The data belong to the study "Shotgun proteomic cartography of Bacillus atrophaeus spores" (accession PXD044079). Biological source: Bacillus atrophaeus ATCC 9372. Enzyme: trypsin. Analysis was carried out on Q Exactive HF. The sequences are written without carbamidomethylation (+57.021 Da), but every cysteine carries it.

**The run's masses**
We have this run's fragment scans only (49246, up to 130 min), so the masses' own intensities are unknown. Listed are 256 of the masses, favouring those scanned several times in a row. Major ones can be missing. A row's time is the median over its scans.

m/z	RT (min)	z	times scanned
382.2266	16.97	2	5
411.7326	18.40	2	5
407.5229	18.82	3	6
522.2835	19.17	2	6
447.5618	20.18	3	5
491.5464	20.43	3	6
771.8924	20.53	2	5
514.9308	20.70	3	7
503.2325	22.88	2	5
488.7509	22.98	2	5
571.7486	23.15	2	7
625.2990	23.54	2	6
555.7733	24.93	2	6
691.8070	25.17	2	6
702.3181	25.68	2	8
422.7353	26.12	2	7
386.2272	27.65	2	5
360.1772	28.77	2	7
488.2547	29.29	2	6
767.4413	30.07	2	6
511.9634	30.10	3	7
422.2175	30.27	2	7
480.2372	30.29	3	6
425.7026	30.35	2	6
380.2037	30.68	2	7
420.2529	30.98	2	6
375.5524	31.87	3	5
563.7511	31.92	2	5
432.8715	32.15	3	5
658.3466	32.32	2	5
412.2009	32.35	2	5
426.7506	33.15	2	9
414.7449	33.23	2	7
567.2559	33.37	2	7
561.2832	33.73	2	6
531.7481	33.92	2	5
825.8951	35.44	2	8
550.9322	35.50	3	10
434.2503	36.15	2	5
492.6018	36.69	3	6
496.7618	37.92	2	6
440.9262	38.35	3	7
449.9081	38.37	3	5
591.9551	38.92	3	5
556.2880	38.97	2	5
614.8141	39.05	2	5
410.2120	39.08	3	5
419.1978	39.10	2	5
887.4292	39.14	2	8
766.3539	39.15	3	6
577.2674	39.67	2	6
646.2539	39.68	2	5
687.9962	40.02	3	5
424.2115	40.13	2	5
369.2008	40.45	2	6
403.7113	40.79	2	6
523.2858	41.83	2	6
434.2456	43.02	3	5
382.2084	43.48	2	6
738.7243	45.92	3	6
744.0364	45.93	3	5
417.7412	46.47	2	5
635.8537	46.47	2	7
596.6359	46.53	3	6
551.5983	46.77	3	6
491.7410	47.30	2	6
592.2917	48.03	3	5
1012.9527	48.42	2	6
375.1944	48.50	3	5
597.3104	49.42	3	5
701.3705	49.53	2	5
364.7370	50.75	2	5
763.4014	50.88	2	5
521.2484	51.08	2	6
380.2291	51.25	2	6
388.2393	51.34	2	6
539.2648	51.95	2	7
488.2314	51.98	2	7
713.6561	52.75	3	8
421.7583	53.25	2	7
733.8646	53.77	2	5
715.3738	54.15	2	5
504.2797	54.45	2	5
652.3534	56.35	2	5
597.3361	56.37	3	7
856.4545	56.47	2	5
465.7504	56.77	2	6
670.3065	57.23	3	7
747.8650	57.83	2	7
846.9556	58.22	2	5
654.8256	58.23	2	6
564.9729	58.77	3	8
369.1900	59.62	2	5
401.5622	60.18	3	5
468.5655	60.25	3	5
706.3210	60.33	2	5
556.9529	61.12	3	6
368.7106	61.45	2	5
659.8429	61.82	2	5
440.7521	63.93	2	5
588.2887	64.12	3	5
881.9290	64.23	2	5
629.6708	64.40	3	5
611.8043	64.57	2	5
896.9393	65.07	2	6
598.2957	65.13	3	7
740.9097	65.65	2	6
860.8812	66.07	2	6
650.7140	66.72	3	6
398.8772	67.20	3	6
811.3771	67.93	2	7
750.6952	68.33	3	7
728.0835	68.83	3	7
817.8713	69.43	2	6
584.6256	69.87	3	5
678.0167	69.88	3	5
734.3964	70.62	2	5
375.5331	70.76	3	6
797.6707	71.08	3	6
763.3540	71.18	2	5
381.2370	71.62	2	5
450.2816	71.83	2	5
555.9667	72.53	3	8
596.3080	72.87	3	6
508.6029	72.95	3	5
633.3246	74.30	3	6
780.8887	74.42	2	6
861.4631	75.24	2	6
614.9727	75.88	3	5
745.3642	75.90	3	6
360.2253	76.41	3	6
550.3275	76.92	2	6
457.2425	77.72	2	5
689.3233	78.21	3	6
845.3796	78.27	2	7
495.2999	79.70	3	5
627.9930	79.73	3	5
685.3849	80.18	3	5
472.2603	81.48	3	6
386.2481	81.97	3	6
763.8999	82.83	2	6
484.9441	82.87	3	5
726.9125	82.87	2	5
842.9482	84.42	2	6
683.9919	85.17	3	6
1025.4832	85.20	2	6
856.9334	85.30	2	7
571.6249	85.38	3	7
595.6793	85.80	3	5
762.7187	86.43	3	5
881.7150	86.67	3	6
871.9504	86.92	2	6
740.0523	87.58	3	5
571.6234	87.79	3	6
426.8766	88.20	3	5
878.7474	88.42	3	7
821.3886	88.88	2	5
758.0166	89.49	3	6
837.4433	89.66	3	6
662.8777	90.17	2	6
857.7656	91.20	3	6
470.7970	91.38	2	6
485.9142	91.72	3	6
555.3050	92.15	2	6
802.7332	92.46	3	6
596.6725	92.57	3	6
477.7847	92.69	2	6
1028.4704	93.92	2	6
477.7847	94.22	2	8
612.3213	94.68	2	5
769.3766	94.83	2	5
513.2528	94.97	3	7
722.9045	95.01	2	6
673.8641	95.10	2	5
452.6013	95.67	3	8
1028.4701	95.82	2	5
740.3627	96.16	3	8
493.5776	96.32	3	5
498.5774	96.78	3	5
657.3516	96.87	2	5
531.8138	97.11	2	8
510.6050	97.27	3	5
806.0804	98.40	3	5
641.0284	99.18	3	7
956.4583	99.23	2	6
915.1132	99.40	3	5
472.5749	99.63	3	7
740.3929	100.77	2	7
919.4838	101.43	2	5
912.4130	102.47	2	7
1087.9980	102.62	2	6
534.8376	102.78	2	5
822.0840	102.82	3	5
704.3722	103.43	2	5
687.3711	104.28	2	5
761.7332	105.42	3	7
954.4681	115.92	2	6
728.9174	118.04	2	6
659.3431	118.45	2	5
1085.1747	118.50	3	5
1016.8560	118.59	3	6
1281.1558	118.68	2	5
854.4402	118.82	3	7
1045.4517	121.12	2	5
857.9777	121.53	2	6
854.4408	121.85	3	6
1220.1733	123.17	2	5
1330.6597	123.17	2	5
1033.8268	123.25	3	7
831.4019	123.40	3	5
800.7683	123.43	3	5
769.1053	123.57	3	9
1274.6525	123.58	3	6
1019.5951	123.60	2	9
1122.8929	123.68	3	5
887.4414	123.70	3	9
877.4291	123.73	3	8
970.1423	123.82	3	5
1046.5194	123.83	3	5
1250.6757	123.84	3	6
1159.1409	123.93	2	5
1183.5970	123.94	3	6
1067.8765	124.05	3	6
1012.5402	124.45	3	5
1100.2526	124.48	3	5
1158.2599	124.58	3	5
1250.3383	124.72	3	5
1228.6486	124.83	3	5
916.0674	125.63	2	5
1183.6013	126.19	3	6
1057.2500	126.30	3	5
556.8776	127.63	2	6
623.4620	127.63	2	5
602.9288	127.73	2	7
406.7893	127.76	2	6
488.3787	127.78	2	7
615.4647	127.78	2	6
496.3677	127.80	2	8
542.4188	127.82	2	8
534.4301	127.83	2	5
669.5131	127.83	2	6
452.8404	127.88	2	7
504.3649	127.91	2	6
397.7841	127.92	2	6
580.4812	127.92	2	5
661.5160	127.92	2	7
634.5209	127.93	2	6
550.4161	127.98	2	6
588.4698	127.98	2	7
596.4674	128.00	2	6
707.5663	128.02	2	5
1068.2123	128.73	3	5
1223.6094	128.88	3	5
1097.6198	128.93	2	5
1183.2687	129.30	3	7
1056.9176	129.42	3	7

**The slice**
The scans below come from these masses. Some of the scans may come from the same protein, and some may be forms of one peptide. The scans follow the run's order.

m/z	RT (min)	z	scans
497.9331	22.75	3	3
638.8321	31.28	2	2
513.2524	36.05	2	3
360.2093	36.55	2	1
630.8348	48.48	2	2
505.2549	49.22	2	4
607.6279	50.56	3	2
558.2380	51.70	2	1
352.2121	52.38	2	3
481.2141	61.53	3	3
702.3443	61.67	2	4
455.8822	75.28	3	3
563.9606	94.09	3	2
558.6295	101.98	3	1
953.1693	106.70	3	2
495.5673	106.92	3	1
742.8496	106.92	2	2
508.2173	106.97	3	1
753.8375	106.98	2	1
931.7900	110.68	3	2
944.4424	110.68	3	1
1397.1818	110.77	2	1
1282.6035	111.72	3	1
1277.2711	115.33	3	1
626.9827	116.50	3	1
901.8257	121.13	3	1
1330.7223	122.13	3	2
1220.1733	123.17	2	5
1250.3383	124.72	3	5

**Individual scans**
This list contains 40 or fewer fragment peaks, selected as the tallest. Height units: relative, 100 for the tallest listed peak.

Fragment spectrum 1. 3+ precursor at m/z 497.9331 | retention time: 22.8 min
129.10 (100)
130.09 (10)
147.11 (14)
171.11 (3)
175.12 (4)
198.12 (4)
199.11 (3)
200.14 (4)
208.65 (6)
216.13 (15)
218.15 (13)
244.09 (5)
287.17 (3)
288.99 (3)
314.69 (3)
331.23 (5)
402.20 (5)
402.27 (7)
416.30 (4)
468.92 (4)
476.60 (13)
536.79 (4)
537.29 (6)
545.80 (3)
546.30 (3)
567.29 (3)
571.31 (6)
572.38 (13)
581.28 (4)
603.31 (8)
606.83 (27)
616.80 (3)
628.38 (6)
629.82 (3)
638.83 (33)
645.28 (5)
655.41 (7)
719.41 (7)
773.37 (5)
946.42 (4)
Plausible peptides: {"SKADQDKM[Oxidation]GIALAK": 0.99}
Protein: Elongation factor G (fusA, A0ABN3ZF15)
Labelled peaks: 129.10 -> y1-H2O | 638.83 -> y12(2+) | 606.83 -> y12-CH4SO(2+) | 216.13 -> b2 | 147.11 -> y1 | 476.60 -> prec-CH4SO(3+) | 572.38 -> y6 | 218.15 -> y2 | 130.09 -> y1-NH3 | 603.31 -> y11(2+) | 655.41 -> y7-CH4SO | 402.27 -> y4 | 719.41 -> y7 | 537.29 -> y10-NH3(2+) | 571.31 -> y11-CH4SO(2+) | 645.28 -> b6 | 773.37 -> b7 | 244.09 -> internal DQ | 331.23 -> y3 | 402.20 -> b4 | 200.14 -> y2-H2O | 198.12 -> b2-H2O | 581.28 -> b11(2+) | 468.92 -> y13(3+) | 536.79 -> y10-H2O(2+) | 287.17 -> b3 | 171.11 -> internal GI | 546.30 -> y10(2+) 13C | 545.80 -> y10(2+) | 199.11 -> b2-NH3 | 629.82 -> y12-H2O(2+)

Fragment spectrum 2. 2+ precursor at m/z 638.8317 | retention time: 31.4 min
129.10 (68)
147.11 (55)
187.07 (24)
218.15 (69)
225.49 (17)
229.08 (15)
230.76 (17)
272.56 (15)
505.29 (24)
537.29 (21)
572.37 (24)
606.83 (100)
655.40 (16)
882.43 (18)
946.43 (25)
Relative to scan 1, the neutral mass is about 215.13 Da lighter. Recurring here: scan 1's y1, y2 and y6. Moved by the same mass: that scan's b4 to 187.07 (b2 here).
Plausible peptides: {"ADQDKM[Oxidation]GIALAK": 0.90}
Protein: Elongation factor G (fusA, A0ABN3ZF15)
Labelled peaks: 606.83 -> prec-CH4SO(2+) | 218.15 -> y2 | 129.10 -> y1-H2O | 147.11 -> y1 | 946.43 -> b9 | 572.37 -> y6 | 187.07 -> b2 | 537.29 -> y10-NH3(2+) | 882.43 -> b9-CH4SO

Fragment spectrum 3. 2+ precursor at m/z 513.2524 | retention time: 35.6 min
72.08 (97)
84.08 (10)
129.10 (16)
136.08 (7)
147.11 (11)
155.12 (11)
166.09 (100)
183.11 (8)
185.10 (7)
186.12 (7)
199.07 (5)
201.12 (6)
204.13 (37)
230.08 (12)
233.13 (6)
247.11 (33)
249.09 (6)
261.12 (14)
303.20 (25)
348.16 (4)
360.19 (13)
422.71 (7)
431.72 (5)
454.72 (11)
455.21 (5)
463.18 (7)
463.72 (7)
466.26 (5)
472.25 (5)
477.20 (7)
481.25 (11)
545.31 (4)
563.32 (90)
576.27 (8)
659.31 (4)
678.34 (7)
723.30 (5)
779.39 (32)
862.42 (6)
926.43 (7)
Plausible peptides: {"VM[Oxidation]TDPYVGK": 0.99}
Protein: Elongation factor G (fusA, A0ABN3ZF15)
Labelled peaks: 72.08 -> immonium V | 563.32 -> y5 | 204.13 -> y2 | 247.11 -> b2 | 779.39 -> y7 | 303.20 -> y3 | 129.10 -> y1-H2O | 261.12 -> internal PY | 360.19 -> internal PYV | 481.25 -> prec-CH4SO(2+) | 147.11 -> y1 | 454.72 -> y8-H2O(2+) | 84.08 -> immonium K-NH3 | 183.11 -> b2-CH4SO | 136.08 -> immonium Y | 678.34 -> y6 | 186.12 -> y2-H2O | 463.18 -> b4 | 477.20 -> internal TDPY | 463.72 -> y8(2+) | 926.43 -> y8 | 249.09 -> internal M[Oxidation]T | 233.13 -> internal PY-CO | 466.26 -> y4 | 431.72 -> y8-CH4SO(2+) | 723.30 -> b6 | 659.31 -> b6-CH4SO | 348.16 -> b3

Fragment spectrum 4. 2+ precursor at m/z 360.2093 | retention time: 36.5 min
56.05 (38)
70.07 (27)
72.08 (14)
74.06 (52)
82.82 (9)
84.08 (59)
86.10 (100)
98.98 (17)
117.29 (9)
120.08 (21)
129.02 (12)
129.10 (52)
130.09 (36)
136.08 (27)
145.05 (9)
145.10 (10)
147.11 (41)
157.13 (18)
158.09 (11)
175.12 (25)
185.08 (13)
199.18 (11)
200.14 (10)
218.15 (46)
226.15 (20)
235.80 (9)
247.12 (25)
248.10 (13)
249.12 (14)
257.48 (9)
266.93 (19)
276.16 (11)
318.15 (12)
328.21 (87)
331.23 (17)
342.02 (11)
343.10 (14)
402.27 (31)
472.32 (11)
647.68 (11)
Against scan 1, the neutral mass is about 772.37 Da lighter. Shared peaks include scan 1's y1, y2, y3 and y4.
Plausible peptides: {"M[Oxidation]GIALAK": 0.99}
Protein: Elongation factor G (fusA, A0ABN3ZF15)
Labelled peaks: 86.10 -> immonium L/I | 328.21 -> prec-CH4SO(2+) | 84.08 -> immonium K-NH3 | 129.10 -> y1-H2O | 218.15 -> y2 | 147.11 -> y1 | 130.09 -> y1-NH3 | 402.27 -> y4 | 331.23 -> y3 | 318.15 -> b3 | 200.14 -> y2-H2O

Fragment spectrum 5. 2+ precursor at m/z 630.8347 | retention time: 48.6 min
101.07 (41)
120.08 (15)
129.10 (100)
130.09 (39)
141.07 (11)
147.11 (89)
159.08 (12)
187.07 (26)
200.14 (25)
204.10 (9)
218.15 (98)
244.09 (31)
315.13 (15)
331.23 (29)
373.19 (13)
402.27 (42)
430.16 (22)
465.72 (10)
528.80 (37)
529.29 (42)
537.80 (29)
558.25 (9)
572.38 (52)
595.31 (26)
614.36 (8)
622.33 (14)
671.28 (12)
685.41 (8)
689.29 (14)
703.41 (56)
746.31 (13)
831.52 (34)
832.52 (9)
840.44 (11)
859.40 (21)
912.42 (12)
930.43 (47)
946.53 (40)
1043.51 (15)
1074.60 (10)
Relative to scan 2, the neutral mass is about 15.99 Da lighter. Shared peaks include scan 2's b2, y1, y2 and y6. Shifted by that mass: that scan's b9 to 930.43.
Plausible peptides: {"ADQDKMGIALAK": 0.99}
Protein: Elongation factor G (fusA, A0ABN3ZF15)
Labelled peaks: 129.10 -> y1-H2O | 218.15 -> y2 | 147.11 -> y1 | 703.41 -> y7 | 572.38 -> y6 | 930.43 -> b9 | 402.27 -> y4 | 529.29 -> y10-NH3(2+) | 101.07 -> immonium Q | 946.53 -> y9 | 130.09 -> y1-NH3 | 528.80 -> y10-H2O(2+) | 244.09 -> internal DQ | 537.80 -> y10(2+) | 331.23 -> y3 | 187.07 -> b2 | 595.31 -> y11(2+) | 200.14 -> y2-H2O | 430.16 -> b4 | 859.40 -> b8 | 315.13 -> b3 | 1043.51 -> b10 | 622.33 -> prec-NH3(2+) | 689.29 -> b6 | 373.19 -> internal MGIA | 746.31 -> b7 | 671.28 -> b6-H2O | 159.08 -> a2 | 912.42 -> b9-H2O | 1074.60 -> y10 | 465.72 -> b9(2+) | 558.25 -> b5

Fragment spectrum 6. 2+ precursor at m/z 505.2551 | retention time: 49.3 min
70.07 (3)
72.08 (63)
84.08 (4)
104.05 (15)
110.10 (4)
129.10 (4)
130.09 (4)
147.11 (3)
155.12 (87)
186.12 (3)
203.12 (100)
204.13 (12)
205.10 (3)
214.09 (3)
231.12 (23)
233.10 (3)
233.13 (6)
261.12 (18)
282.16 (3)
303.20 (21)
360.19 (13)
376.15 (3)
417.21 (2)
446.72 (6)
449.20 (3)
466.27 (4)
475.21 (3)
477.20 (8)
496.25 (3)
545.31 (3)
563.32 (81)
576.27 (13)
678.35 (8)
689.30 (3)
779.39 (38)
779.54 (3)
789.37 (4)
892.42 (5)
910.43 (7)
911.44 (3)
Relative to scan 3, this peptide measures about 15.99 Da lighter. The peaks in common include that scan's y1, y2, y3, y4, y5, y6 and y7. Moved by the same mass: that scan's b2 to 231.12, y8 to 910.43.
Plausible peptides: {"VMTDPYVGK": 0.99}
Protein: Elongation factor G (fusA, A0ABN3ZF15)
Labelled peaks: 203.12 -> a2 | 563.32 -> y5 | 72.08 -> immonium V | 779.39 -> y7 | 231.12 -> b2 | 303.20 -> y3 | 261.12 -> internal PY | 104.05 -> immonium M | 360.19 -> internal PYV | 204.13 -> y2 | 477.20 -> internal TDPY | 678.35 -> y6 | 910.43 -> y8 | 446.72 -> y8-H2O(2+) | 233.13 -> internal PY-CO | 892.42 -> y8-H2O | 466.27 -> y4 | 129.10 -> y1-H2O | 84.08 -> immonium K-NH3 | 130.09 -> y1-NH3 | 376.15 -> internal DPY | 496.25 -> prec-H2O(2+) | 70.07 -> immonium P | 282.16 -> y5(2+) | 205.10 -> internal MT-CO | 233.10 -> internal MT | 147.11 -> y1 | 186.12 -> y2-H2O | 689.30 -> b6-H2O | 475.21 -> internal DPYV | 417.21 -> internal PYVG

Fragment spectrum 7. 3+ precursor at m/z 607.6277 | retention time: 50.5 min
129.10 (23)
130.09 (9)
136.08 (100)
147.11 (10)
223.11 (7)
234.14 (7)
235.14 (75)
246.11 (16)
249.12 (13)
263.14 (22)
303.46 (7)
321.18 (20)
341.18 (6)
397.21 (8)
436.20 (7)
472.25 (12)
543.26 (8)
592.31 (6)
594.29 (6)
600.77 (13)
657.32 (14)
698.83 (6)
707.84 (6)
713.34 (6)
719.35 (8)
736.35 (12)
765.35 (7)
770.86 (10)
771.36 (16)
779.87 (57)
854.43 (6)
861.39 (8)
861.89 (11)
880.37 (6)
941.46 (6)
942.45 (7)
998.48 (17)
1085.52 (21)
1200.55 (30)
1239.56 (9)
Plausible peptides: {"VYSGTLDSGSYVRN[Deamidated]SSK": 0.99}
Protein: Elongation factor G (fusA, A0ABN3ZF15)
Labelled peaks: 136.08 -> immonium Y | 235.14 -> a2 | 779.87 -> y15(2+) | 1200.55 -> y11 | 129.10 -> y1-H2O | 263.14 -> b2 | 1085.52 -> y10 | 321.18 -> y3 | 998.48 -> y9 | 246.11 -> internal SGT | 771.36 -> y15-NH3(2+) | 657.32 -> y12(2+) | 600.77 -> y11(2+) | 736.35 -> b7 | 861.89 -> y16(2+) 13C | 770.86 -> y15-H2O(2+) | 147.11 -> y1 | 130.09 -> y1-NH3 | 543.26 -> y10(2+) | 861.39 -> y16(2+) | 234.14 -> y2 | 436.20 -> y4 | 698.83 -> y13-H2O(2+) | 707.84 -> y13(2+) | 854.43 -> y7 | 941.46 -> y8 | 592.31 -> y5

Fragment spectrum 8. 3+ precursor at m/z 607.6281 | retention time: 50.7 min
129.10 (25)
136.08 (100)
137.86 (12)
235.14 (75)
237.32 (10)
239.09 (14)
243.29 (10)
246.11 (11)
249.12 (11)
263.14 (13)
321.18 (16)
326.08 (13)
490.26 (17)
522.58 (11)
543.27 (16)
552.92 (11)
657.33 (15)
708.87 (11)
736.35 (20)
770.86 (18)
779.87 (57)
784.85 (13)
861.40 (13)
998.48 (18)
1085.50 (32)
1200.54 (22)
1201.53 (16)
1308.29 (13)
Same precursor as scan 7 and at about the same time. The peaks in common include scan 7's b7, y3, y9, y10, y10(2+), y11, y15(2+) and y16(2+).
Plausible peptides: {"VYSGTLDSGSYVRN[Deamidated]SSK": 0.85}
Protein: Elongation factor G (fusA, A0ABN3ZF15)
Labelled peaks: 136.08 -> immonium Y | 235.14 -> a2 | 779.87 -> y15(2+) | 1085.50 -> y10 | 129.10 -> y1-H2O | 1200.54 -> y11 | 736.35 -> b7 | 770.86 -> y15-H2O(2+) | 998.48 -> y9 | 543.27 -> y10(2+) | 321.18 -> y3 | 861.40 -> y16(2+) | 263.14 -> b2 | 246.11 -> internal SGT

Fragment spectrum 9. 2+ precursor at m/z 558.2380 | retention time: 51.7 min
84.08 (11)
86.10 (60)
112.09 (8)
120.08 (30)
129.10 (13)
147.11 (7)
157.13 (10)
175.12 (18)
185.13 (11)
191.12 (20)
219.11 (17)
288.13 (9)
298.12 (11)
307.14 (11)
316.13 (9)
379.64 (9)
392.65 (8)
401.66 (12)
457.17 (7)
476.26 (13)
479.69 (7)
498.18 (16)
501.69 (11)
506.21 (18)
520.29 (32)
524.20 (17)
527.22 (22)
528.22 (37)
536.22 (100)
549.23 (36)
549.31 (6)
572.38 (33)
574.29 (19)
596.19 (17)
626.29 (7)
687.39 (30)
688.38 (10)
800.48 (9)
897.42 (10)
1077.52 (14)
Plausible peptides: {"LAEEDPTFR with a calcium ion in place of two protons (+37.947 Da) (unlocalised)": 0.90}
Protein: Elongation factor G (fusA, A0ABN3ZF15)
Labelled peaks: 86.10 -> immonium L/I | 549.23 -> prec-H2O(2+) | 520.29 -> y4 | 120.08 -> immonium F | 175.12 -> y1 | 596.19 -> b5 | 401.66 -> y6(2+) | 185.13 -> b2 | 501.69 -> y8(2+) | 157.13 -> a2 | 392.65 -> y6-H2O(2+) | 112.09 -> immonium R-NH3 | 457.17 -> y7-H2O(2+)

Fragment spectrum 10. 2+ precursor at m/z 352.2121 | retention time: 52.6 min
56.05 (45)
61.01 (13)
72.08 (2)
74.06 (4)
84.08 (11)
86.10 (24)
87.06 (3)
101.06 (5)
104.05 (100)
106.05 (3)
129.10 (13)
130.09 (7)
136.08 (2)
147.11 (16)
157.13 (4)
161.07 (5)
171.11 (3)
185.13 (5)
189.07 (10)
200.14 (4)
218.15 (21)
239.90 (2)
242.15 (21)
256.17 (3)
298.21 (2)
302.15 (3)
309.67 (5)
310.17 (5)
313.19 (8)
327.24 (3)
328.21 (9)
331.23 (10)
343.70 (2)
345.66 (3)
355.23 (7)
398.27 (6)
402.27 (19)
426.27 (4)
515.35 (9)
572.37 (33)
Relative to scan 4, the neutral mass is about 15.99 Da lighter. Shared peaks include scan 4's y1, y2, y3 and y4. Shifted by that mass: scan 4's b3 to 302.15.
Plausible peptides: {"MGIALAK": 0.99}
Protein: Elongation factor G (fusA, A0ABN3ZF15)
Labelled peaks: 104.05 -> immonium M | 572.37 -> y6 | 86.10 -> immonium L/I | 242.15 -> internal GIA | 218.15 -> y2 | 402.27 -> y4 | 147.11 -> y1 | 129.10 -> y1-H2O | 84.08 -> immonium K-NH3 | 189.07 -> b2 | 331.23 -> y3 | 515.35 -> y5 | 355.23 -> internal GIAL | 130.09 -> y1-NH3 | 185.13 -> internal IA | 161.07 -> a2 | 200.14 -> y2-H2O | 157.13 -> internal IA-CO | 171.11 -> internal GI | 256.17 -> internal ALA | 302.15 -> b3 | 343.70 -> prec-NH3(2+) | 298.21 -> internal IAL

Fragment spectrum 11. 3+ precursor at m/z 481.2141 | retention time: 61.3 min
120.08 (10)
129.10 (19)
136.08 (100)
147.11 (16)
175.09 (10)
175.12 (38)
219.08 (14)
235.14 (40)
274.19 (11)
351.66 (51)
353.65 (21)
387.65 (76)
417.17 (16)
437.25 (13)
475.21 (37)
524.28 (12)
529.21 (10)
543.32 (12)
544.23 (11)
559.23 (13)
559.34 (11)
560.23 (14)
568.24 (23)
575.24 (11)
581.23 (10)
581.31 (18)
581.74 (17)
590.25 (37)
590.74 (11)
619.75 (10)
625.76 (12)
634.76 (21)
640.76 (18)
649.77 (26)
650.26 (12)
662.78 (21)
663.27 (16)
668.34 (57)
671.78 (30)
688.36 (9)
Plausible peptides: {"VYSGTLDSGSYVR with a calcium ion in place of two protons (+37.947 Da); the site is not settled": 0.90}
Protein: Elongation factor G (fusA, A0ABN3ZF15)
Labelled peaks: 136.08 -> immonium Y | 668.34 -> y6 | 235.14 -> a2 | 175.12 -> y1 | 590.25 -> y11(2+) | 475.21 -> prec-H2O(3+) | 671.78 -> y12(2+) | 662.78 -> y12-H2O(2+) | 581.31 -> y5 | 663.27 -> y12-NH3(2+) | 437.25 -> y3 | 524.28 -> y4 | 274.19 -> y2

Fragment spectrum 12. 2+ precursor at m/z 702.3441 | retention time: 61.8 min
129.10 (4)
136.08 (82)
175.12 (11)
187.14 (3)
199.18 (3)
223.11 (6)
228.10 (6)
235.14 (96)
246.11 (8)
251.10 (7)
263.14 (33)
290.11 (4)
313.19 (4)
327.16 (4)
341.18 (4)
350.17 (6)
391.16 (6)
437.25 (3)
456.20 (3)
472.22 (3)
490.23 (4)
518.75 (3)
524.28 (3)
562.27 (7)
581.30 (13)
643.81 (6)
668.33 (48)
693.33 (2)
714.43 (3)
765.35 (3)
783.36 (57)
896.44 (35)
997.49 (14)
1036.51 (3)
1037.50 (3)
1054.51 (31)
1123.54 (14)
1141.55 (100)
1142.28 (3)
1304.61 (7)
Against scan 11, this peptide measures about 37.95 Da lighter. Recurring here: that scan's y1, y3, y4, y5 and y6.
Plausible peptides: {"VYSGTLDSGSYVR": 0.99}
Protein: Elongation factor G (fusA, A0ABN3ZF15)
Labelled peaks: 1141.55 -> y11 | 235.14 -> a2 | 136.08 -> immonium Y | 783.36 -> y7 | 668.33 -> y6 | 896.44 -> y8 | 263.14 -> b2 | 1054.51 -> y10 | 1123.54 -> y11-H2O | 997.49 -> y9 | 581.30 -> y5 | 175.12 -> y1 | 246.11 -> internal SGT | 562.27 -> y11-H2O(2+) | 1304.61 -> y12 | 251.10 -> internal YS | 350.17 -> b3 | 643.81 -> y12-H2O(2+) | 228.10 -> internal SGT-H2O | 223.11 -> internal YS-CO | 524.28 -> y4 | 437.25 -> y3 | 765.35 -> y7-H2O | 1037.50 -> y10-NH3 | 1036.51 -> y10-H2O | 518.75 -> y10-H2O(2+)

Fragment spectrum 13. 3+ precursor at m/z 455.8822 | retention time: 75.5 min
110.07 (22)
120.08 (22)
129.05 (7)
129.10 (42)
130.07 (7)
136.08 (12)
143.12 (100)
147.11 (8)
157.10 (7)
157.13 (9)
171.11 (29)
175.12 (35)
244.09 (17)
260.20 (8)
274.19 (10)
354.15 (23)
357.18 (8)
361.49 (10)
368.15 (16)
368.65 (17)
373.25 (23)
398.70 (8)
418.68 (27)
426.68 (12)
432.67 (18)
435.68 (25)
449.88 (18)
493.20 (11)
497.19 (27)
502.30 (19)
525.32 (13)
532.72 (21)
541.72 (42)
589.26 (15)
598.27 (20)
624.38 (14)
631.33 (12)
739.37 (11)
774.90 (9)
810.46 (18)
Plausible peptides: {"GILPDSNEEVVR and a calcium ion in place of two protons (+37.947 Da), position not fixed by the fragments": 0.90}
Protein: Elongation factor G (fusA, A0ABN3ZF15)
Labelled peaks: 143.12 -> a2 | 541.72 -> y9(2+) | 175.12 -> y1 | 171.11 -> b2 | 373.25 -> y3 | 532.72 -> y9-H2O(2+) | 598.27 -> y10(2+) | 502.30 -> y4 | 449.88 -> prec-H2O(3+) | 244.09 -> internal NE | 589.26 -> y10-H2O(2+) | 493.20 -> y8(2+) | 274.19 -> y2 | 361.49 -> y9(3+)

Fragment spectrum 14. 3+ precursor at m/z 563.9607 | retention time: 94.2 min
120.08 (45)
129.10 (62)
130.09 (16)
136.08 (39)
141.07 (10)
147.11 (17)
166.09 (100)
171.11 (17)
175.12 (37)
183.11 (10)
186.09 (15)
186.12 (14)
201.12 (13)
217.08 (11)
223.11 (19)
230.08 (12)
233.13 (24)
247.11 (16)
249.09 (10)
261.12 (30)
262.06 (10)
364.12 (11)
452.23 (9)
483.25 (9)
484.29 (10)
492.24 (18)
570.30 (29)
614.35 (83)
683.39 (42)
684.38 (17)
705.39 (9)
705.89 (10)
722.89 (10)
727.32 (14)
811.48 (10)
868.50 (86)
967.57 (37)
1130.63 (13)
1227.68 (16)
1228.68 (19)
Against scan 3, the neutral mass is about 664.37 Da heavier. Recurring here: that scan's b2. Moved by the same mass: that scan's y1 to 811.48 (y6 here), y2 to 868.50 (y7 here), y3 to 967.57 (y8 here), y4 to 1130.63 (y9 here), y5 to 1227.68 (y10 here).
Plausible peptides: {"VM[Oxidation]TDPYVGKLTFFR": 0.99}
Protein: Elongation factor G (fusA, A0ABN3ZF15)
Labelled peaks: 868.50 -> y7 | 614.35 -> y10(2+) | 120.08 -> immonium F | 683.39 -> y5 | 136.08 -> immonium Y | 175.12 -> y1 | 967.57 -> y8 | 261.12 -> internal PY | 570.30 -> y4 | 233.13 -> internal PY-CO | 1228.68 -> y10 13C | 247.11 -> b2 | 1227.68 -> y10 | 186.12 -> internal GK | 1130.63 -> y9 | 217.08 -> internal TD | 364.12 -> internal M[Oxidation]TD | 249.09 -> internal M[Oxidation]T | 484.29 -> y8(2+) | 811.48 -> y6 | 183.11 -> b2-CH4SO | 452.23 -> y3-NH3

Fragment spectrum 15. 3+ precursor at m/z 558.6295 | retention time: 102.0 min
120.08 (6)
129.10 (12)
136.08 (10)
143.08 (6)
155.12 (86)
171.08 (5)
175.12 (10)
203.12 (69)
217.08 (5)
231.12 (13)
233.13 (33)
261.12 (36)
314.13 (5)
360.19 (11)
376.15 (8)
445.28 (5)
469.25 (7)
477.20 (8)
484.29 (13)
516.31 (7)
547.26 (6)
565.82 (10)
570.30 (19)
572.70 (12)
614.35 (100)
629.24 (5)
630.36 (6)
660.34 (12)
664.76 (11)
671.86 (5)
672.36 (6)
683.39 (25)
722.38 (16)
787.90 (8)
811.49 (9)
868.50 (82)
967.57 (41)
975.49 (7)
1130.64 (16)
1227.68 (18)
Against scan 14, the neutral mass is about 15.99 Da lighter. Shared peaks include that scan's y5, y6, y7, y8, y8(2+), y9, y10 and y10(2+). Moved by the same mass: that scan's b2 to 231.12.
Plausible peptides: {"VMTDPYVGKLTFFR": 0.99}
Protein: Elongation factor G (fusA, A0ABN3ZF15)
Labelled peaks: 614.35 -> y10(2+) | 868.50 -> y7 | 203.12 -> a2 | 967.57 -> y8 | 261.12 -> internal PY | 233.13 -> internal PY-CO | 683.39 -> y5 | 570.30 -> y4 | 1227.68 -> y10 | 1130.64 -> y9 | 722.38 -> y12(2+) | 484.29 -> y8(2+) | 231.12 -> b2 | 360.19 -> internal PYV | 565.82 -> y9(2+) | 136.08 -> immonium Y | 175.12 -> y1 | 811.49 -> y6 | 787.90 -> y13(2+) | 376.15 -> internal DPY | 477.20 -> internal TDPY | 469.25 -> y3 | 672.36 -> y11(2+) 13C | 120.08 -> immonium F | 314.13 -> internal TDP | 217.08 -> internal TD | 671.86 -> y11(2+)

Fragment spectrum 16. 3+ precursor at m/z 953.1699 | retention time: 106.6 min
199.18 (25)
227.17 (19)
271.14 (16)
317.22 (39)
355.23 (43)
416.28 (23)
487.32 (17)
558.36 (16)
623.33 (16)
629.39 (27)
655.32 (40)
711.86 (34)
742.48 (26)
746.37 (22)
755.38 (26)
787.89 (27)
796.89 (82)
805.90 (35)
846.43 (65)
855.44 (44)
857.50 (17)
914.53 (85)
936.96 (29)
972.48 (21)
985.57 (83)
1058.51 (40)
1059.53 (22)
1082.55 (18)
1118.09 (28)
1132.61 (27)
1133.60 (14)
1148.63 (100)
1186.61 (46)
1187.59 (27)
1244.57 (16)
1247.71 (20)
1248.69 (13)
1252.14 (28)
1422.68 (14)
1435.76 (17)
Plausible peptides: {"ILQMHANSREEISTVYAGDIAAAVGLK": 0.99}
Protein: Elongation factor G (fusA, A0ABN3ZF15)
Labelled peaks: 1148.63 -> y12 | 914.53 -> y10 | 985.57 -> y11 | 796.89 -> b14-H2O(2+) | 846.43 -> b15-H2O(2+) | 1186.61 -> y23(2+) | 855.44 -> b15(2+) | 355.23 -> b3 | 1058.51 -> b19(2+) | 655.32 -> b11(2+) | 317.22 -> y3 | 805.90 -> b14(2+) | 711.86 -> b12(2+) | 936.96 -> b16(2+) | 1252.14 -> y24(2+) | 1118.09 -> y22(2+) | 629.39 -> y7 | 755.38 -> b13(2+) | 742.48 -> y8 | 199.18 -> a2 | 416.28 -> y4 | 746.37 -> b13-H2O(2+) | 972.48 -> b17(2+) | 1247.71 -> y13 | 227.17 -> b2 | 1082.55 -> y21(2+) | 1435.76 -> y15 | 487.32 -> y5 | 857.50 -> y9 | 558.36 -> y6 | 623.33 -> b5

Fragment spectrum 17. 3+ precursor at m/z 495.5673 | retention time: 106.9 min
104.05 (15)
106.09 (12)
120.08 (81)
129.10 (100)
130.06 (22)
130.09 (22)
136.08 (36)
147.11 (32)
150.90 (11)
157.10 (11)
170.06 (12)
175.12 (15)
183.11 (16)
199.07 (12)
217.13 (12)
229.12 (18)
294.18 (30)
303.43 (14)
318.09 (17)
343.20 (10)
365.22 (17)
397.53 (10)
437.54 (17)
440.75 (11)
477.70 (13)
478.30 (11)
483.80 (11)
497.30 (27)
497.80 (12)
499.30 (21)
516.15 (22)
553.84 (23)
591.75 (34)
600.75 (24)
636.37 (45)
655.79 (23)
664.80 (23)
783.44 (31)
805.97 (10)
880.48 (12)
Plausible peptides: {"ESSDDAPFSALAFK": 0.99}
Protein: Elongation factor G (fusA, A0ABN3ZF15)
Labelled peaks: 129.10 -> y1-H2O | 120.08 -> immonium F | 636.37 -> y6 | 147.11 -> y1 | 783.44 -> y7 | 294.18 -> y2 | 130.09 -> y1-NH3 | 516.15 -> b5-H2O | 318.09 -> internal SDD | 365.22 -> y3 | 183.11 -> y3(2+) | 199.07 -> b2-H2O | 880.48 -> y8 | 478.30 -> y4 | 440.75 -> y8(2+) | 343.20 -> internal SALA

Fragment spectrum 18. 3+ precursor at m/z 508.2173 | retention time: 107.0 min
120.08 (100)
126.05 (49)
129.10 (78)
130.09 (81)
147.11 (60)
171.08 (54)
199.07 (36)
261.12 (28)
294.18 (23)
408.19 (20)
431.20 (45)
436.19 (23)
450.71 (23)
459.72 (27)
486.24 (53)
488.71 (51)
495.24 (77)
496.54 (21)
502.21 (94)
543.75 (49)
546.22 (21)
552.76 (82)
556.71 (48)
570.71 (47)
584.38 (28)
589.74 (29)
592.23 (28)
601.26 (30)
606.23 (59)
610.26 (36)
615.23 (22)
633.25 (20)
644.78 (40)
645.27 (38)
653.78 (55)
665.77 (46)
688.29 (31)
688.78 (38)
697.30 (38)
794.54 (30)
Plausible peptides: not identified

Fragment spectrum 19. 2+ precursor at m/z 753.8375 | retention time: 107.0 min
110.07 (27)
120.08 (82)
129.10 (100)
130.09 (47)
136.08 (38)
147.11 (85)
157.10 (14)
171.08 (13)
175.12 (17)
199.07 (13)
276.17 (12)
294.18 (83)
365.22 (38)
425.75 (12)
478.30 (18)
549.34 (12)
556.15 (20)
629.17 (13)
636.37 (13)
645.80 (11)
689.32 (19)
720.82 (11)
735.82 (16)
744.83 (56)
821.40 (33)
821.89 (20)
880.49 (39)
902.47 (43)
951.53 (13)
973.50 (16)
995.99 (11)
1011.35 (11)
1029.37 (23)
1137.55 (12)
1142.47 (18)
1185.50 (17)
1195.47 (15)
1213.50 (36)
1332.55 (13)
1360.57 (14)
Against scan 17, this peptide measures about 21.98 Da heavier. Recurring here: scan 17's y1, y2, y3, y4, y6 and y8.
Plausible peptides: {"ESSDDAPFSALAFK and a sodium ion in place of a proton (+21.982 Da), position not fixed by the fragments": 0.90}
Protein: Elongation factor G (fusA, A0ABN3ZF15)
Labelled peaks: 129.10 -> y1-H2O | 147.11 -> y1 | 294.18 -> y2 | 120.08 -> immonium F | 744.83 -> prec-H2O(2+) | 130.09 -> y1-NH3 | 880.49 -> y8 | 365.22 -> y3 | 1213.50 -> b12 | 1029.37 -> b10 | 556.15 -> b5 | 689.32 -> y13(2+) | 1142.47 -> b11 | 478.30 -> y4 | 1185.50 -> a12 | 1360.57 -> b13 | 199.07 -> b2-H2O | 636.37 -> y6 | 951.53 -> y9 | 276.17 -> y2-H2O | 549.34 -> y5 | 645.80 -> y12(2+)

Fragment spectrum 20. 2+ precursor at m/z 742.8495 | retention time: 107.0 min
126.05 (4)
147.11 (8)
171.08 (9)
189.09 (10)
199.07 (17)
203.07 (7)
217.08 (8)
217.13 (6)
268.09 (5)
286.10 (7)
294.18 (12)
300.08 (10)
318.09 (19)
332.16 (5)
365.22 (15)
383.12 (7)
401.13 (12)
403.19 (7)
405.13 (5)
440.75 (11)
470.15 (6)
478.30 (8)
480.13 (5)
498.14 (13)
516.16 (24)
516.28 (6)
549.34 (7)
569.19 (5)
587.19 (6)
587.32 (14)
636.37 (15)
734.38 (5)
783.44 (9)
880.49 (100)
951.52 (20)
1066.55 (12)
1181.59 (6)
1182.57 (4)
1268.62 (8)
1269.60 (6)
Same neutral mass as scan 17, at another charge and at about the same time. The peaks in common include that scan's y1, y2, y3, y4, y6, y7, y8 and y8(2+).
Plausible peptides: {"ESSDDAPFSALAFK": 0.99}
Protein: Elongation factor G (fusA, A0ABN3ZF15)
Labelled peaks: 880.49 -> y8 | 516.16 -> b5-H2O | 951.52 -> y9 | 318.09 -> internal SDD | 199.07 -> b2-H2O | 365.22 -> y3 | 636.37 -> y6 | 587.32 -> internal PFSALA | 294.18 -> y2 | 1066.55 -> y10 | 401.13 -> b4-H2O | 440.75 -> y8(2+) | 300.08 -> internal SDD-H2O | 189.09 -> a2 | 783.44 -> y7 | 1268.62 -> y12 | 147.11 -> y1 | 217.08 -> b2 | 478.30 -> y4 | 403.19 -> internal APFS | 549.34 -> y5 | 203.07 -> internal SD | 286.10 -> b3-H2O | 516.28 -> internal PFSAL | 587.19 -> b6-H2O | 1181.59 -> y11 | 332.16 -> internal PFS | 405.13 -> internal SSDD

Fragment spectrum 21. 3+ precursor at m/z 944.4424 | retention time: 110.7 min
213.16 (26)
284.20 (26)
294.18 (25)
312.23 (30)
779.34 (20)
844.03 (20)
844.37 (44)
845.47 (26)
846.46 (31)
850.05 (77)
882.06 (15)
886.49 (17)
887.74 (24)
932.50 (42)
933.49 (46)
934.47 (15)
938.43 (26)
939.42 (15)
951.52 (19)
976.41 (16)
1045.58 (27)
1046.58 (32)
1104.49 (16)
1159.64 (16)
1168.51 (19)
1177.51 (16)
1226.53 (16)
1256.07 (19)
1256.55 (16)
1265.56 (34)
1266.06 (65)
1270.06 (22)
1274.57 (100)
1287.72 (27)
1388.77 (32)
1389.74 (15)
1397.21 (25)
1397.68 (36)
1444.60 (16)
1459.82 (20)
Plausible peptides: {"GILPDSNEEVVRESSDDAPFSALAFK with a potassium ion in place of a proton (+37.956 Da); the site is not settled": 0.40}
Protein: Elongation factor G (fusA, A0ABN3ZF15), if the peptide is right
Labelled peaks: 1274.57 -> y23(2+) | 850.05 -> y23(3+) | 1266.06 -> y23-NH3(2+) | 1265.56 -> y23-H2O(2+) | 938.43 -> prec-H2O(3+) | 284.20 -> b3 | 294.18 -> y2 | 1168.51 -> y21(2+) | 951.52 -> y9 | 976.41 -> b18(2+) | 1177.51 -> b22(2+)

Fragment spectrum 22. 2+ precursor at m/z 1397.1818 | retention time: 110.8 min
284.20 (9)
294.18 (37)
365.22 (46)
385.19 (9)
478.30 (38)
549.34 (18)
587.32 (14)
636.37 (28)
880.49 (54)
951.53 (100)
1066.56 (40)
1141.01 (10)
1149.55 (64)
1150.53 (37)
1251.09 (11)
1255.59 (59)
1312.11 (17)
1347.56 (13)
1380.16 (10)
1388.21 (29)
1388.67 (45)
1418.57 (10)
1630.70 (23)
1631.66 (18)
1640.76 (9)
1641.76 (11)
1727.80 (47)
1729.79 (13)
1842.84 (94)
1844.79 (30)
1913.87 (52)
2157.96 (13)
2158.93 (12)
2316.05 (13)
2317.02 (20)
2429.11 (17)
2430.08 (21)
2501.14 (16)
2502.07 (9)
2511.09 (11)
Against scan 20, this peptide measures about 1308.66 Da heavier. Shared peaks include that scan's y2, y3, y4, y5, y6, y8, y9 and y10.
Plausible peptides: {"GILPDSNEEVVRESSDDAPFSALAFK": 0.90}
Protein: Elongation factor G (fusA, A0ABN3ZF15)
Labelled peaks: 951.53 -> y9 | 1842.84 -> b17 | 1149.55 -> y21(2+) | 1255.59 -> y23(2+) | 880.49 -> y8 | 1913.87 -> b18 | 1727.80 -> b16 | 365.22 -> y3 | 1388.67 -> prec-NH3(2+) | 1066.56 -> y10 | 478.30 -> y4 | 294.18 -> y2 | 636.37 -> y6 | 549.34 -> y5 | 1312.11 -> y24(2+) | 2429.11 -> b23 | 587.32 -> internal PFSALA | 2316.05 -> b22 | 2157.96 -> b20 | 1641.76 -> y15 13C | 1141.01 -> y21-NH3(2+) | 284.20 -> b3 | 1640.76 -> y15

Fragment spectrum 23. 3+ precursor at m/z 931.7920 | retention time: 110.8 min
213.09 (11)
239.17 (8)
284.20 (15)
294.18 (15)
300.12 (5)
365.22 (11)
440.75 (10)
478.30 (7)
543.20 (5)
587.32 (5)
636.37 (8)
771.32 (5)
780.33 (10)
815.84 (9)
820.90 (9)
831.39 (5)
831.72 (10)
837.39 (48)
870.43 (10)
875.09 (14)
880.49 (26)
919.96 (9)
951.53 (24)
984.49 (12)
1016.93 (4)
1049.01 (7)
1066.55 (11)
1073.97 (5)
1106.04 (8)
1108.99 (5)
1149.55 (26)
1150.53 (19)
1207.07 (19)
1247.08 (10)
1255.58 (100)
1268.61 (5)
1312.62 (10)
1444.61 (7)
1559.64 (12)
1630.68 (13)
The same neutral mass as scan 22, in a different charge state and at about the same time. Shared peaks include scan 22's y3, y4, y6, y8, y9, y10, y21(2+) and y23(2+).
Plausible peptides: {"GILPDSNEEVVRESSDDAPFSALAFK": 0.99}
Protein: Elongation factor G (fusA, A0ABN3ZF15)
Labelled peaks: 1255.58 -> y23(2+) | 837.39 -> y23(3+) | 880.49 -> y8 | 1149.55 -> y21(2+) | 951.53 -> y9 | 1207.07 -> y22(2+) | 294.18 -> y2 | 284.20 -> b3 | 984.49 -> y18(2+) | 213.09 -> internal PD | 1066.55 -> y10 | 365.22 -> y3 | 870.43 -> y16(2+) | 440.75 -> y8(2+) | 919.96 -> y17(2+) | 820.90 -> y15(2+) | 636.37 -> y6 | 478.30 -> y4 | 1049.01 -> y19(2+) | 543.20 -> internal PDSNE | 300.12 -> internal PDS | 587.32 -> internal PFSALA | 1268.61 -> y12

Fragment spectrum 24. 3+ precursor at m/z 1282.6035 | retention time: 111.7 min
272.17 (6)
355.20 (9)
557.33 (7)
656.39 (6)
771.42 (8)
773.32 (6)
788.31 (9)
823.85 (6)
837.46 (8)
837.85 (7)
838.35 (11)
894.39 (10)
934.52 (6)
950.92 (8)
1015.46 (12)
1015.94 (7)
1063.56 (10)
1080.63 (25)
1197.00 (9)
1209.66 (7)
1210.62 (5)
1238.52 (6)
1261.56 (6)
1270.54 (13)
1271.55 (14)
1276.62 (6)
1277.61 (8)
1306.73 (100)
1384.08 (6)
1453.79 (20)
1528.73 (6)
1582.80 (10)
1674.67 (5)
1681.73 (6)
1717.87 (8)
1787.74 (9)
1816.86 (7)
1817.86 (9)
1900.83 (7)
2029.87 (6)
Plausible peptides: {"DTSTGDTLCDEKDHVILESM[Oxidation]EFPEPVIDVAIEPK": 0.90}
Protein: Elongation factor G (fusA, A0ABN3ZF15)
Labelled peaks: 1306.73 -> y12 | 1080.63 -> y10 | 1453.79 -> y13 | 1270.54 -> b22(2+) | 1015.46 -> b18(2+) | 838.35 -> b15(2+) 13C | 1582.80 -> y14 | 894.39 -> b16(2+) | 355.20 -> y3-H2O | 788.31 -> b14(2+) | 1817.86 -> y16 13C | 1787.74 -> b16 | 1197.00 -> b21(2+) | 950.92 -> b17(2+) | 771.42 -> y7 | 837.85 -> b15(2+) | 1209.66 -> y11 | 1816.86 -> y16 | 1900.83 -> b17 | 557.33 -> y5 | 1261.56 -> b22-H2O(2+) | 656.39 -> y6 | 773.32 -> b8-H2O | 1276.62 -> prec-H2O(3+) | 2029.87 -> b18 | 1674.67 -> b15

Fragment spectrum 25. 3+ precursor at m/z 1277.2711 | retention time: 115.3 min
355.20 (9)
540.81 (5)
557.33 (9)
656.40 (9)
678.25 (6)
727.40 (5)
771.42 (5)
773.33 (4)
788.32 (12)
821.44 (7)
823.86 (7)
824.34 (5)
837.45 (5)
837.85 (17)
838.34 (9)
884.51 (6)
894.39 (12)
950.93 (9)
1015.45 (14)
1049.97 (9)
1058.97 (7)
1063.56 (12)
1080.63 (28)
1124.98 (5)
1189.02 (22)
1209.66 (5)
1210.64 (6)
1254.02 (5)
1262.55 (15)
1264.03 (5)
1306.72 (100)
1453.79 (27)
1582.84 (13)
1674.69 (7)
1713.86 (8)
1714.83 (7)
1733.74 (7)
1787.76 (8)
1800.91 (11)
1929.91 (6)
Relative to scan 24, this peptide measures about 16.00 Da lighter. Recurring here: that scan's b18(2+), y5, y6, y7, y10, y11, y12 and y13. Shifted by that mass, divided by the ion's charge: that scan's b21(2+) to 1189.02, b22(2+) to 1262.55.
Plausible peptides: {"DTSTGDTLCDEKDHVILESMEFPEPVIDVAIEPK": 0.90}
Protein: Elongation factor G (fusA, A0ABN3ZF15)
Labelled peaks: 1306.72 -> y12 | 1080.63 -> y10 | 1453.79 -> y13 | 1189.02 -> b21(2+) | 837.85 -> b15(2+) | 1262.55 -> b22(2+) | 1015.45 -> b18(2+) | 1582.84 -> y14 | 788.32 -> b14(2+) | 894.39 -> b16(2+) | 1800.91 -> y16 | 656.40 -> y6 | 950.93 -> b17(2+) | 355.20 -> y3-H2O | 557.33 -> y5 | 1049.97 -> b19-H2O(2+) | 1787.76 -> b16 | 1713.86 -> y15 | 1674.69 -> b15 | 1058.97 -> b19(2+) | 884.51 -> y8 | 678.25 -> b7 | 1209.66 -> y11 | 771.42 -> y7 | 540.81 -> y10(2+) | 1254.02 -> b22-NH3(2+) | 727.40 -> y13(2+) | 773.33 -> b8-H2O

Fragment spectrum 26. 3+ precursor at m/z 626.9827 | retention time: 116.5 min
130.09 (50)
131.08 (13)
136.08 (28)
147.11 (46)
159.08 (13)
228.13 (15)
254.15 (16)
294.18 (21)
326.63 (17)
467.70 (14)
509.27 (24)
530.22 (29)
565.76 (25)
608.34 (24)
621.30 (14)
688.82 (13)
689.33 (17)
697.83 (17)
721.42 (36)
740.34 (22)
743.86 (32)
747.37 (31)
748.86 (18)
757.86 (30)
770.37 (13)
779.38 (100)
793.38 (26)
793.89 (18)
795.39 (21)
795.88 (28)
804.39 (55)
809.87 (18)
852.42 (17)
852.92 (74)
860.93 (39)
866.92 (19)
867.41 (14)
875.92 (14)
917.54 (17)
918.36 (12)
Plausible peptides: {"GTLNVEFYPVLVGSAFK plus a calcium ion in place of two protons (+37.947 Da), site not determined": 0.90}
Protein: Elongation factor G (fusA, A0ABN3ZF15)
Labelled peaks: 804.39 -> y14(2+) | 130.09 -> y1-NH3 | 147.11 -> y1 | 860.93 -> y15(2+) | 721.42 -> y7 | 747.37 -> y13(2+) | 136.08 -> immonium Y | 795.88 -> y14-NH3(2+) | 509.27 -> y5 | 608.34 -> y6 | 795.39 -> y14-H2O(2+) | 294.18 -> y2 | 917.54 -> y9 | 697.83 -> y12(2+) | 852.42 -> y15-NH3(2+) | 689.33 -> y12-NH3(2+) | 254.15 -> b3-H2O | 228.13 -> internal LN | 621.30 -> prec-NH3(3+) | 159.08 -> b2 | 688.82 -> y12-H2O(2+) | 131.08 -> a2

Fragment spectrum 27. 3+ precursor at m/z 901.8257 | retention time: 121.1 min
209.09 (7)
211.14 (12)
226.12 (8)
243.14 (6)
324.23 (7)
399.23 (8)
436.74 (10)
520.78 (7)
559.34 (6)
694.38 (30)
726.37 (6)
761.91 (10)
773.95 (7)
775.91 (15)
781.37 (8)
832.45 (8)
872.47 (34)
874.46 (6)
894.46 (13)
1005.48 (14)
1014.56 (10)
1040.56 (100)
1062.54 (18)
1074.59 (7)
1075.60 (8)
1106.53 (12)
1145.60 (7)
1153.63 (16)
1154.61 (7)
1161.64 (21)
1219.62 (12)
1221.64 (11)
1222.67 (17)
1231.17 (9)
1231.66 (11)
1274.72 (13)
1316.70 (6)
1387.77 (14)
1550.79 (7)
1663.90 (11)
Plausible peptides: {"NKGVQLVLDAVLDYLPAPTDVEAIK, carrying a sodium ion in place of a proton (+21.982 Da) at an undetermined site": 0.40}
Protein: Elongation factor G (fusA, A0ABN3ZF15), if the peptide is right
Labelled peaks: 1040.56 -> y10 | 872.47 -> y8 | 694.38 -> b13(2+) | 1153.63 -> y11 | 775.91 -> b14(2+) | 1387.77 -> b13 | 211.14 -> internal LP | 1663.90 -> b15 | 436.74 -> y8(2+) | 1231.17 -> y23(2+) | 832.45 -> b15(2+) | 399.23 -> b4 | 226.12 -> b2-NH3 | 520.78 -> y10(2+) | 1550.79 -> b14 | 559.34 -> y5 | 1316.70 -> y12 | 243.14 -> b2

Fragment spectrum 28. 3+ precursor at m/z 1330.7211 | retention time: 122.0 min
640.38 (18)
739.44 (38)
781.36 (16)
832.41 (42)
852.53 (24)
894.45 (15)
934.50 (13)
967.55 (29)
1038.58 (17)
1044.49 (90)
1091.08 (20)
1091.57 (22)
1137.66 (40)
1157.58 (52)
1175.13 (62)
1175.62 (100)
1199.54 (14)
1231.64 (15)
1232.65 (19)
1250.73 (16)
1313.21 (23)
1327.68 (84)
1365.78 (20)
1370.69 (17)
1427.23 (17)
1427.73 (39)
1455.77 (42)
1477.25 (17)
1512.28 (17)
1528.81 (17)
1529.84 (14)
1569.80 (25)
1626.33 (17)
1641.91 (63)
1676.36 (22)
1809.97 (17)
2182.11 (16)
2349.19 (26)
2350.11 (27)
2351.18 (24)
Plausible peptides: {"NKGVQLVLDAVLDYLPAPTDVEAIKGILPDSNEEVVR": 0.90}
Protein: Elongation factor G (fusA, A0ABN3ZF15)
Labelled peaks: 1044.49 -> y9 | 1327.68 -> y12 | 1641.91 -> b15 | 1175.13 -> y22(2+) | 1157.58 -> y10 | 832.41 -> y7 | 1455.77 -> y13 | 1137.66 -> b11 | 1427.73 -> y26(2+) 13C | 739.44 -> b7 | 967.55 -> b9 | 2349.19 -> y22 | 1569.80 -> y29(2+) | 852.53 -> b8 | 1313.21 -> y24(2+) | 1365.78 -> b13 | 1091.08 -> y20(2+) | 640.38 -> b6 | 1512.28 -> y28(2+) | 1809.97 -> b17 | 1370.69 -> y25(2+) | 1427.23 -> y26(2+) | 1528.81 -> b14 | 1626.33 -> y30(2+) | 1038.58 -> b10 | 1250.73 -> b12 | 1231.64 -> y23(2+) | 934.50 -> y17(2+)

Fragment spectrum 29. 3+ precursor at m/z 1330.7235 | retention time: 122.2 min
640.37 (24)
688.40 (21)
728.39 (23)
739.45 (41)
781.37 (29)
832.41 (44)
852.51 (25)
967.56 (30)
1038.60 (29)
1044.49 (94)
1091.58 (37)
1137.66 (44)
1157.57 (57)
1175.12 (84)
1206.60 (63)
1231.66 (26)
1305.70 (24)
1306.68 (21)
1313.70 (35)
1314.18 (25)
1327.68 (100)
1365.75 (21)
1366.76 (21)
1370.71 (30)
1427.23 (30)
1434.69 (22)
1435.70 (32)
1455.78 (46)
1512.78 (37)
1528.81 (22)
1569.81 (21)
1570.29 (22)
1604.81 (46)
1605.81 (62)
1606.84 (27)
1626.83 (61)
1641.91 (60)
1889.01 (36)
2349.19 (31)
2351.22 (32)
The same precursor as scan 28 and at about the same time. Shared peaks include that scan's y12, y13, y22, y22(2+), y23(2+), y25(2+), y26(2+) and y29(2+).
Plausible peptides: {"NKGVQLVLDAVLDYLPAPTDVEAIKGILPDSNEEVVR": 0.90}
Protein: Elongation factor G (fusA, A0ABN3ZF15)
Labelled peaks: 1327.68 -> y12 | 1044.49 -> y9 | 1175.12 -> y22(2+) | 1641.91 -> b15 | 1157.57 -> y10 | 1455.78 -> y13 | 832.41 -> y7 | 1137.66 -> b11 | 739.45 -> b7 | 2351.22 -> b22 | 2349.19 -> y22 | 967.56 -> b9 | 1370.71 -> y25(2+) | 1427.23 -> y26(2+) | 1038.60 -> b10 | 1231.66 -> y23(2+) | 640.37 -> b6 | 728.39 -> y13(2+) | 1528.81 -> b14 | 1569.81 -> y29(2+) | 1366.76 -> b13 13C | 1365.75 -> b13

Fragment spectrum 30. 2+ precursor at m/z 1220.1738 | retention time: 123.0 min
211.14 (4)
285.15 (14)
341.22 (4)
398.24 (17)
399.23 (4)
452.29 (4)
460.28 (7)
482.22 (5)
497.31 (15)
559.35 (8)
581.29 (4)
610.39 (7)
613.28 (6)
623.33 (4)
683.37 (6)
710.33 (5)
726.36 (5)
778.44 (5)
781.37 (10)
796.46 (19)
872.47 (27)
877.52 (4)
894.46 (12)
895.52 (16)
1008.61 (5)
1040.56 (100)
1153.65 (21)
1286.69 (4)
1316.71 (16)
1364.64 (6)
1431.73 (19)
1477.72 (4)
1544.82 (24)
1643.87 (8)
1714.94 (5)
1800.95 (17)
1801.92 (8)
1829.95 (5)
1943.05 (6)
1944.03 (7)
Plausible peptides: {"GVQLVLDAVLDYLPAPTDVEAIK": 0.99}
Protein: Elongation factor G (fusA, A0ABN3ZF15)
Labelled peaks: 1040.56 -> y10 | 872.47 -> y8 | 1544.82 -> y14 | 1153.65 -> y11 | 796.46 -> b8 | 1431.73 -> y13 | 398.24 -> b4 | 895.52 -> b9 | 1316.71 -> y12 | 497.31 -> b5 | 285.15 -> b3 | 559.35 -> y5 | 1643.87 -> y15 | 610.39 -> b6 | 460.28 -> y4 | 613.28 -> internal PTDVEA | 1943.05 -> y18 | 1714.94 -> y16 | 1008.61 -> b10 | 1829.95 -> y17 | 778.44 -> b8-H2O | 211.14 -> internal LP | 581.29 -> internal PAPTDV | 877.52 -> b9-H2O | 341.22 -> internal VQL | 1286.69 -> b12

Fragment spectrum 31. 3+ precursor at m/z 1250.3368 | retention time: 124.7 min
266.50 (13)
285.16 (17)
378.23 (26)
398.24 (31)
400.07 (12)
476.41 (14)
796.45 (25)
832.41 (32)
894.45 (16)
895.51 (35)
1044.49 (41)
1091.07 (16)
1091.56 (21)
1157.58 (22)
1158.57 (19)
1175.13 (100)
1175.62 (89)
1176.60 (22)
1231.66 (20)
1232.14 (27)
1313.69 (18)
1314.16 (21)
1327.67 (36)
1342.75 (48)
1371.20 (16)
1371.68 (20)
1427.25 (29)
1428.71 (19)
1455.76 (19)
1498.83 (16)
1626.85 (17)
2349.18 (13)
Plausible peptides: unassigned

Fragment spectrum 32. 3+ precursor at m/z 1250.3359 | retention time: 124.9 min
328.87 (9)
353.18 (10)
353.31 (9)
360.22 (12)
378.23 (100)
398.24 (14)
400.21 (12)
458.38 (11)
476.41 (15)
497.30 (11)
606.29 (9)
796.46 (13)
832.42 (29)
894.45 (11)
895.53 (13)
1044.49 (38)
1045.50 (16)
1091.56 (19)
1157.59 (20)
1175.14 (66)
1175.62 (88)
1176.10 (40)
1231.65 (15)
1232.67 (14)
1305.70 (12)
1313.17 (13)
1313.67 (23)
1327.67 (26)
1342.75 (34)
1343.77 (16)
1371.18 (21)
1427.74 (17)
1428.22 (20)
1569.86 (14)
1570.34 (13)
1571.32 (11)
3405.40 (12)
Plausible peptides: unknown

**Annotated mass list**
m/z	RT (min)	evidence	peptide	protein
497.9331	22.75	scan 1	SKADQDKM[Oxidation]GIALAK	fusA
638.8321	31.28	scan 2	ADQDKM[Oxidation]GIALAK	fusA
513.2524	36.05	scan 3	VM[Oxidation]TDPYVGK	fusA
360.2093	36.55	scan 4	M[Oxidation]GIALAK	fusA
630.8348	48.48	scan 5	ADQDKMGIALAK	fusA
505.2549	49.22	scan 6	VMTDPYVGK	fusA
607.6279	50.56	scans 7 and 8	VYSGTLDSGSYVRN[Deamidated]SSK	fusA
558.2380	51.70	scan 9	LAEEDPTFR, carrying a calcium ion in place of two protons (+37.947 Da) at an undetermined site	fusA
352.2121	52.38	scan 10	MGIALAK	fusA
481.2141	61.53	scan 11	VYSGTLDSGSYVR with a calcium ion in place of two protons (+37.947 Da); the site is not settled	fusA
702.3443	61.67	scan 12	VYSGTLDSGSYVR	fusA
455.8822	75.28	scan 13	GILPDSNEEVVR with a calcium ion in place of two protons (+37.947 Da) (unlocalised)	fusA
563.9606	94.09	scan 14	VM[Oxidation]TDPYVGKLTFFR	fusA
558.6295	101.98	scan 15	VMTDPYVGKLTFFR	fusA
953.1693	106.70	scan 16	ILQMHANSREEISTVYAGDIAAAVGLK	fusA
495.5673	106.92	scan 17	ESSDDAPFSALAFK	fusA
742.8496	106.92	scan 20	ESSDDAPFSALAFK	fusA
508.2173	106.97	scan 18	unassigned	-
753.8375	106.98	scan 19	ESSDDAPFSALAFK and a sodium ion in place of a proton (+21.982 Da), position not fixed by the fragments	fusA
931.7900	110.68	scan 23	GILPDSNEEVVRESSDDAPFSALAFK	fusA
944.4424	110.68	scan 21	GILPDSNEEVVRESSDDAPFSALAFK with a potassium ion in place of a proton (+37.956 Da) (unlocalised) (only a guess)	fusA, if the peptide is right
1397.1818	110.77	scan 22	GILPDSNEEVVRESSDDAPFSALAFK	fusA
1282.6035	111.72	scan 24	DTSTGDTLCDEKDHVILESM[Oxidation]EFPEPVIDVAIEPK	fusA
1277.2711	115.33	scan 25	DTSTGDTLCDEKDHVILESMEFPEPVIDVAIEPK	fusA
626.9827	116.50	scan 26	GTLNVEFYPVLVGSAFK + a calcium ion in place of two protons (+37.947 Da) (site open)	fusA
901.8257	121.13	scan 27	NKGVQLVLDAVLDYLPAPTDVEAIK plus a sodium ion in place of a proton (+21.982 Da), site not determined (only a guess)	fusA, if the peptide is right
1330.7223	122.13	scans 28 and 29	NKGVQLVLDAVLDYLPAPTDVEAIKGILPDSNEEVVR	fusA
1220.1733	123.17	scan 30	GVQLVLDAVLDYLPAPTDVEAIK	fusA
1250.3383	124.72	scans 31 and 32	unassigned	-

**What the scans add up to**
- Scans 1, 2, 3, 4, 5, 6, 7, 8, 9, 10, 11, 12, 13, 14, 15, 16, 17, 19, 20, 22, 23, 24, 25, 26, 28, 29 and 30: 16 peptides of Elongation factor G (fusA, A0ABN3ZF15). These scans cover residues 247-345 and 354-437 of its 692 residues. Scans 21 and 27 may belong here too.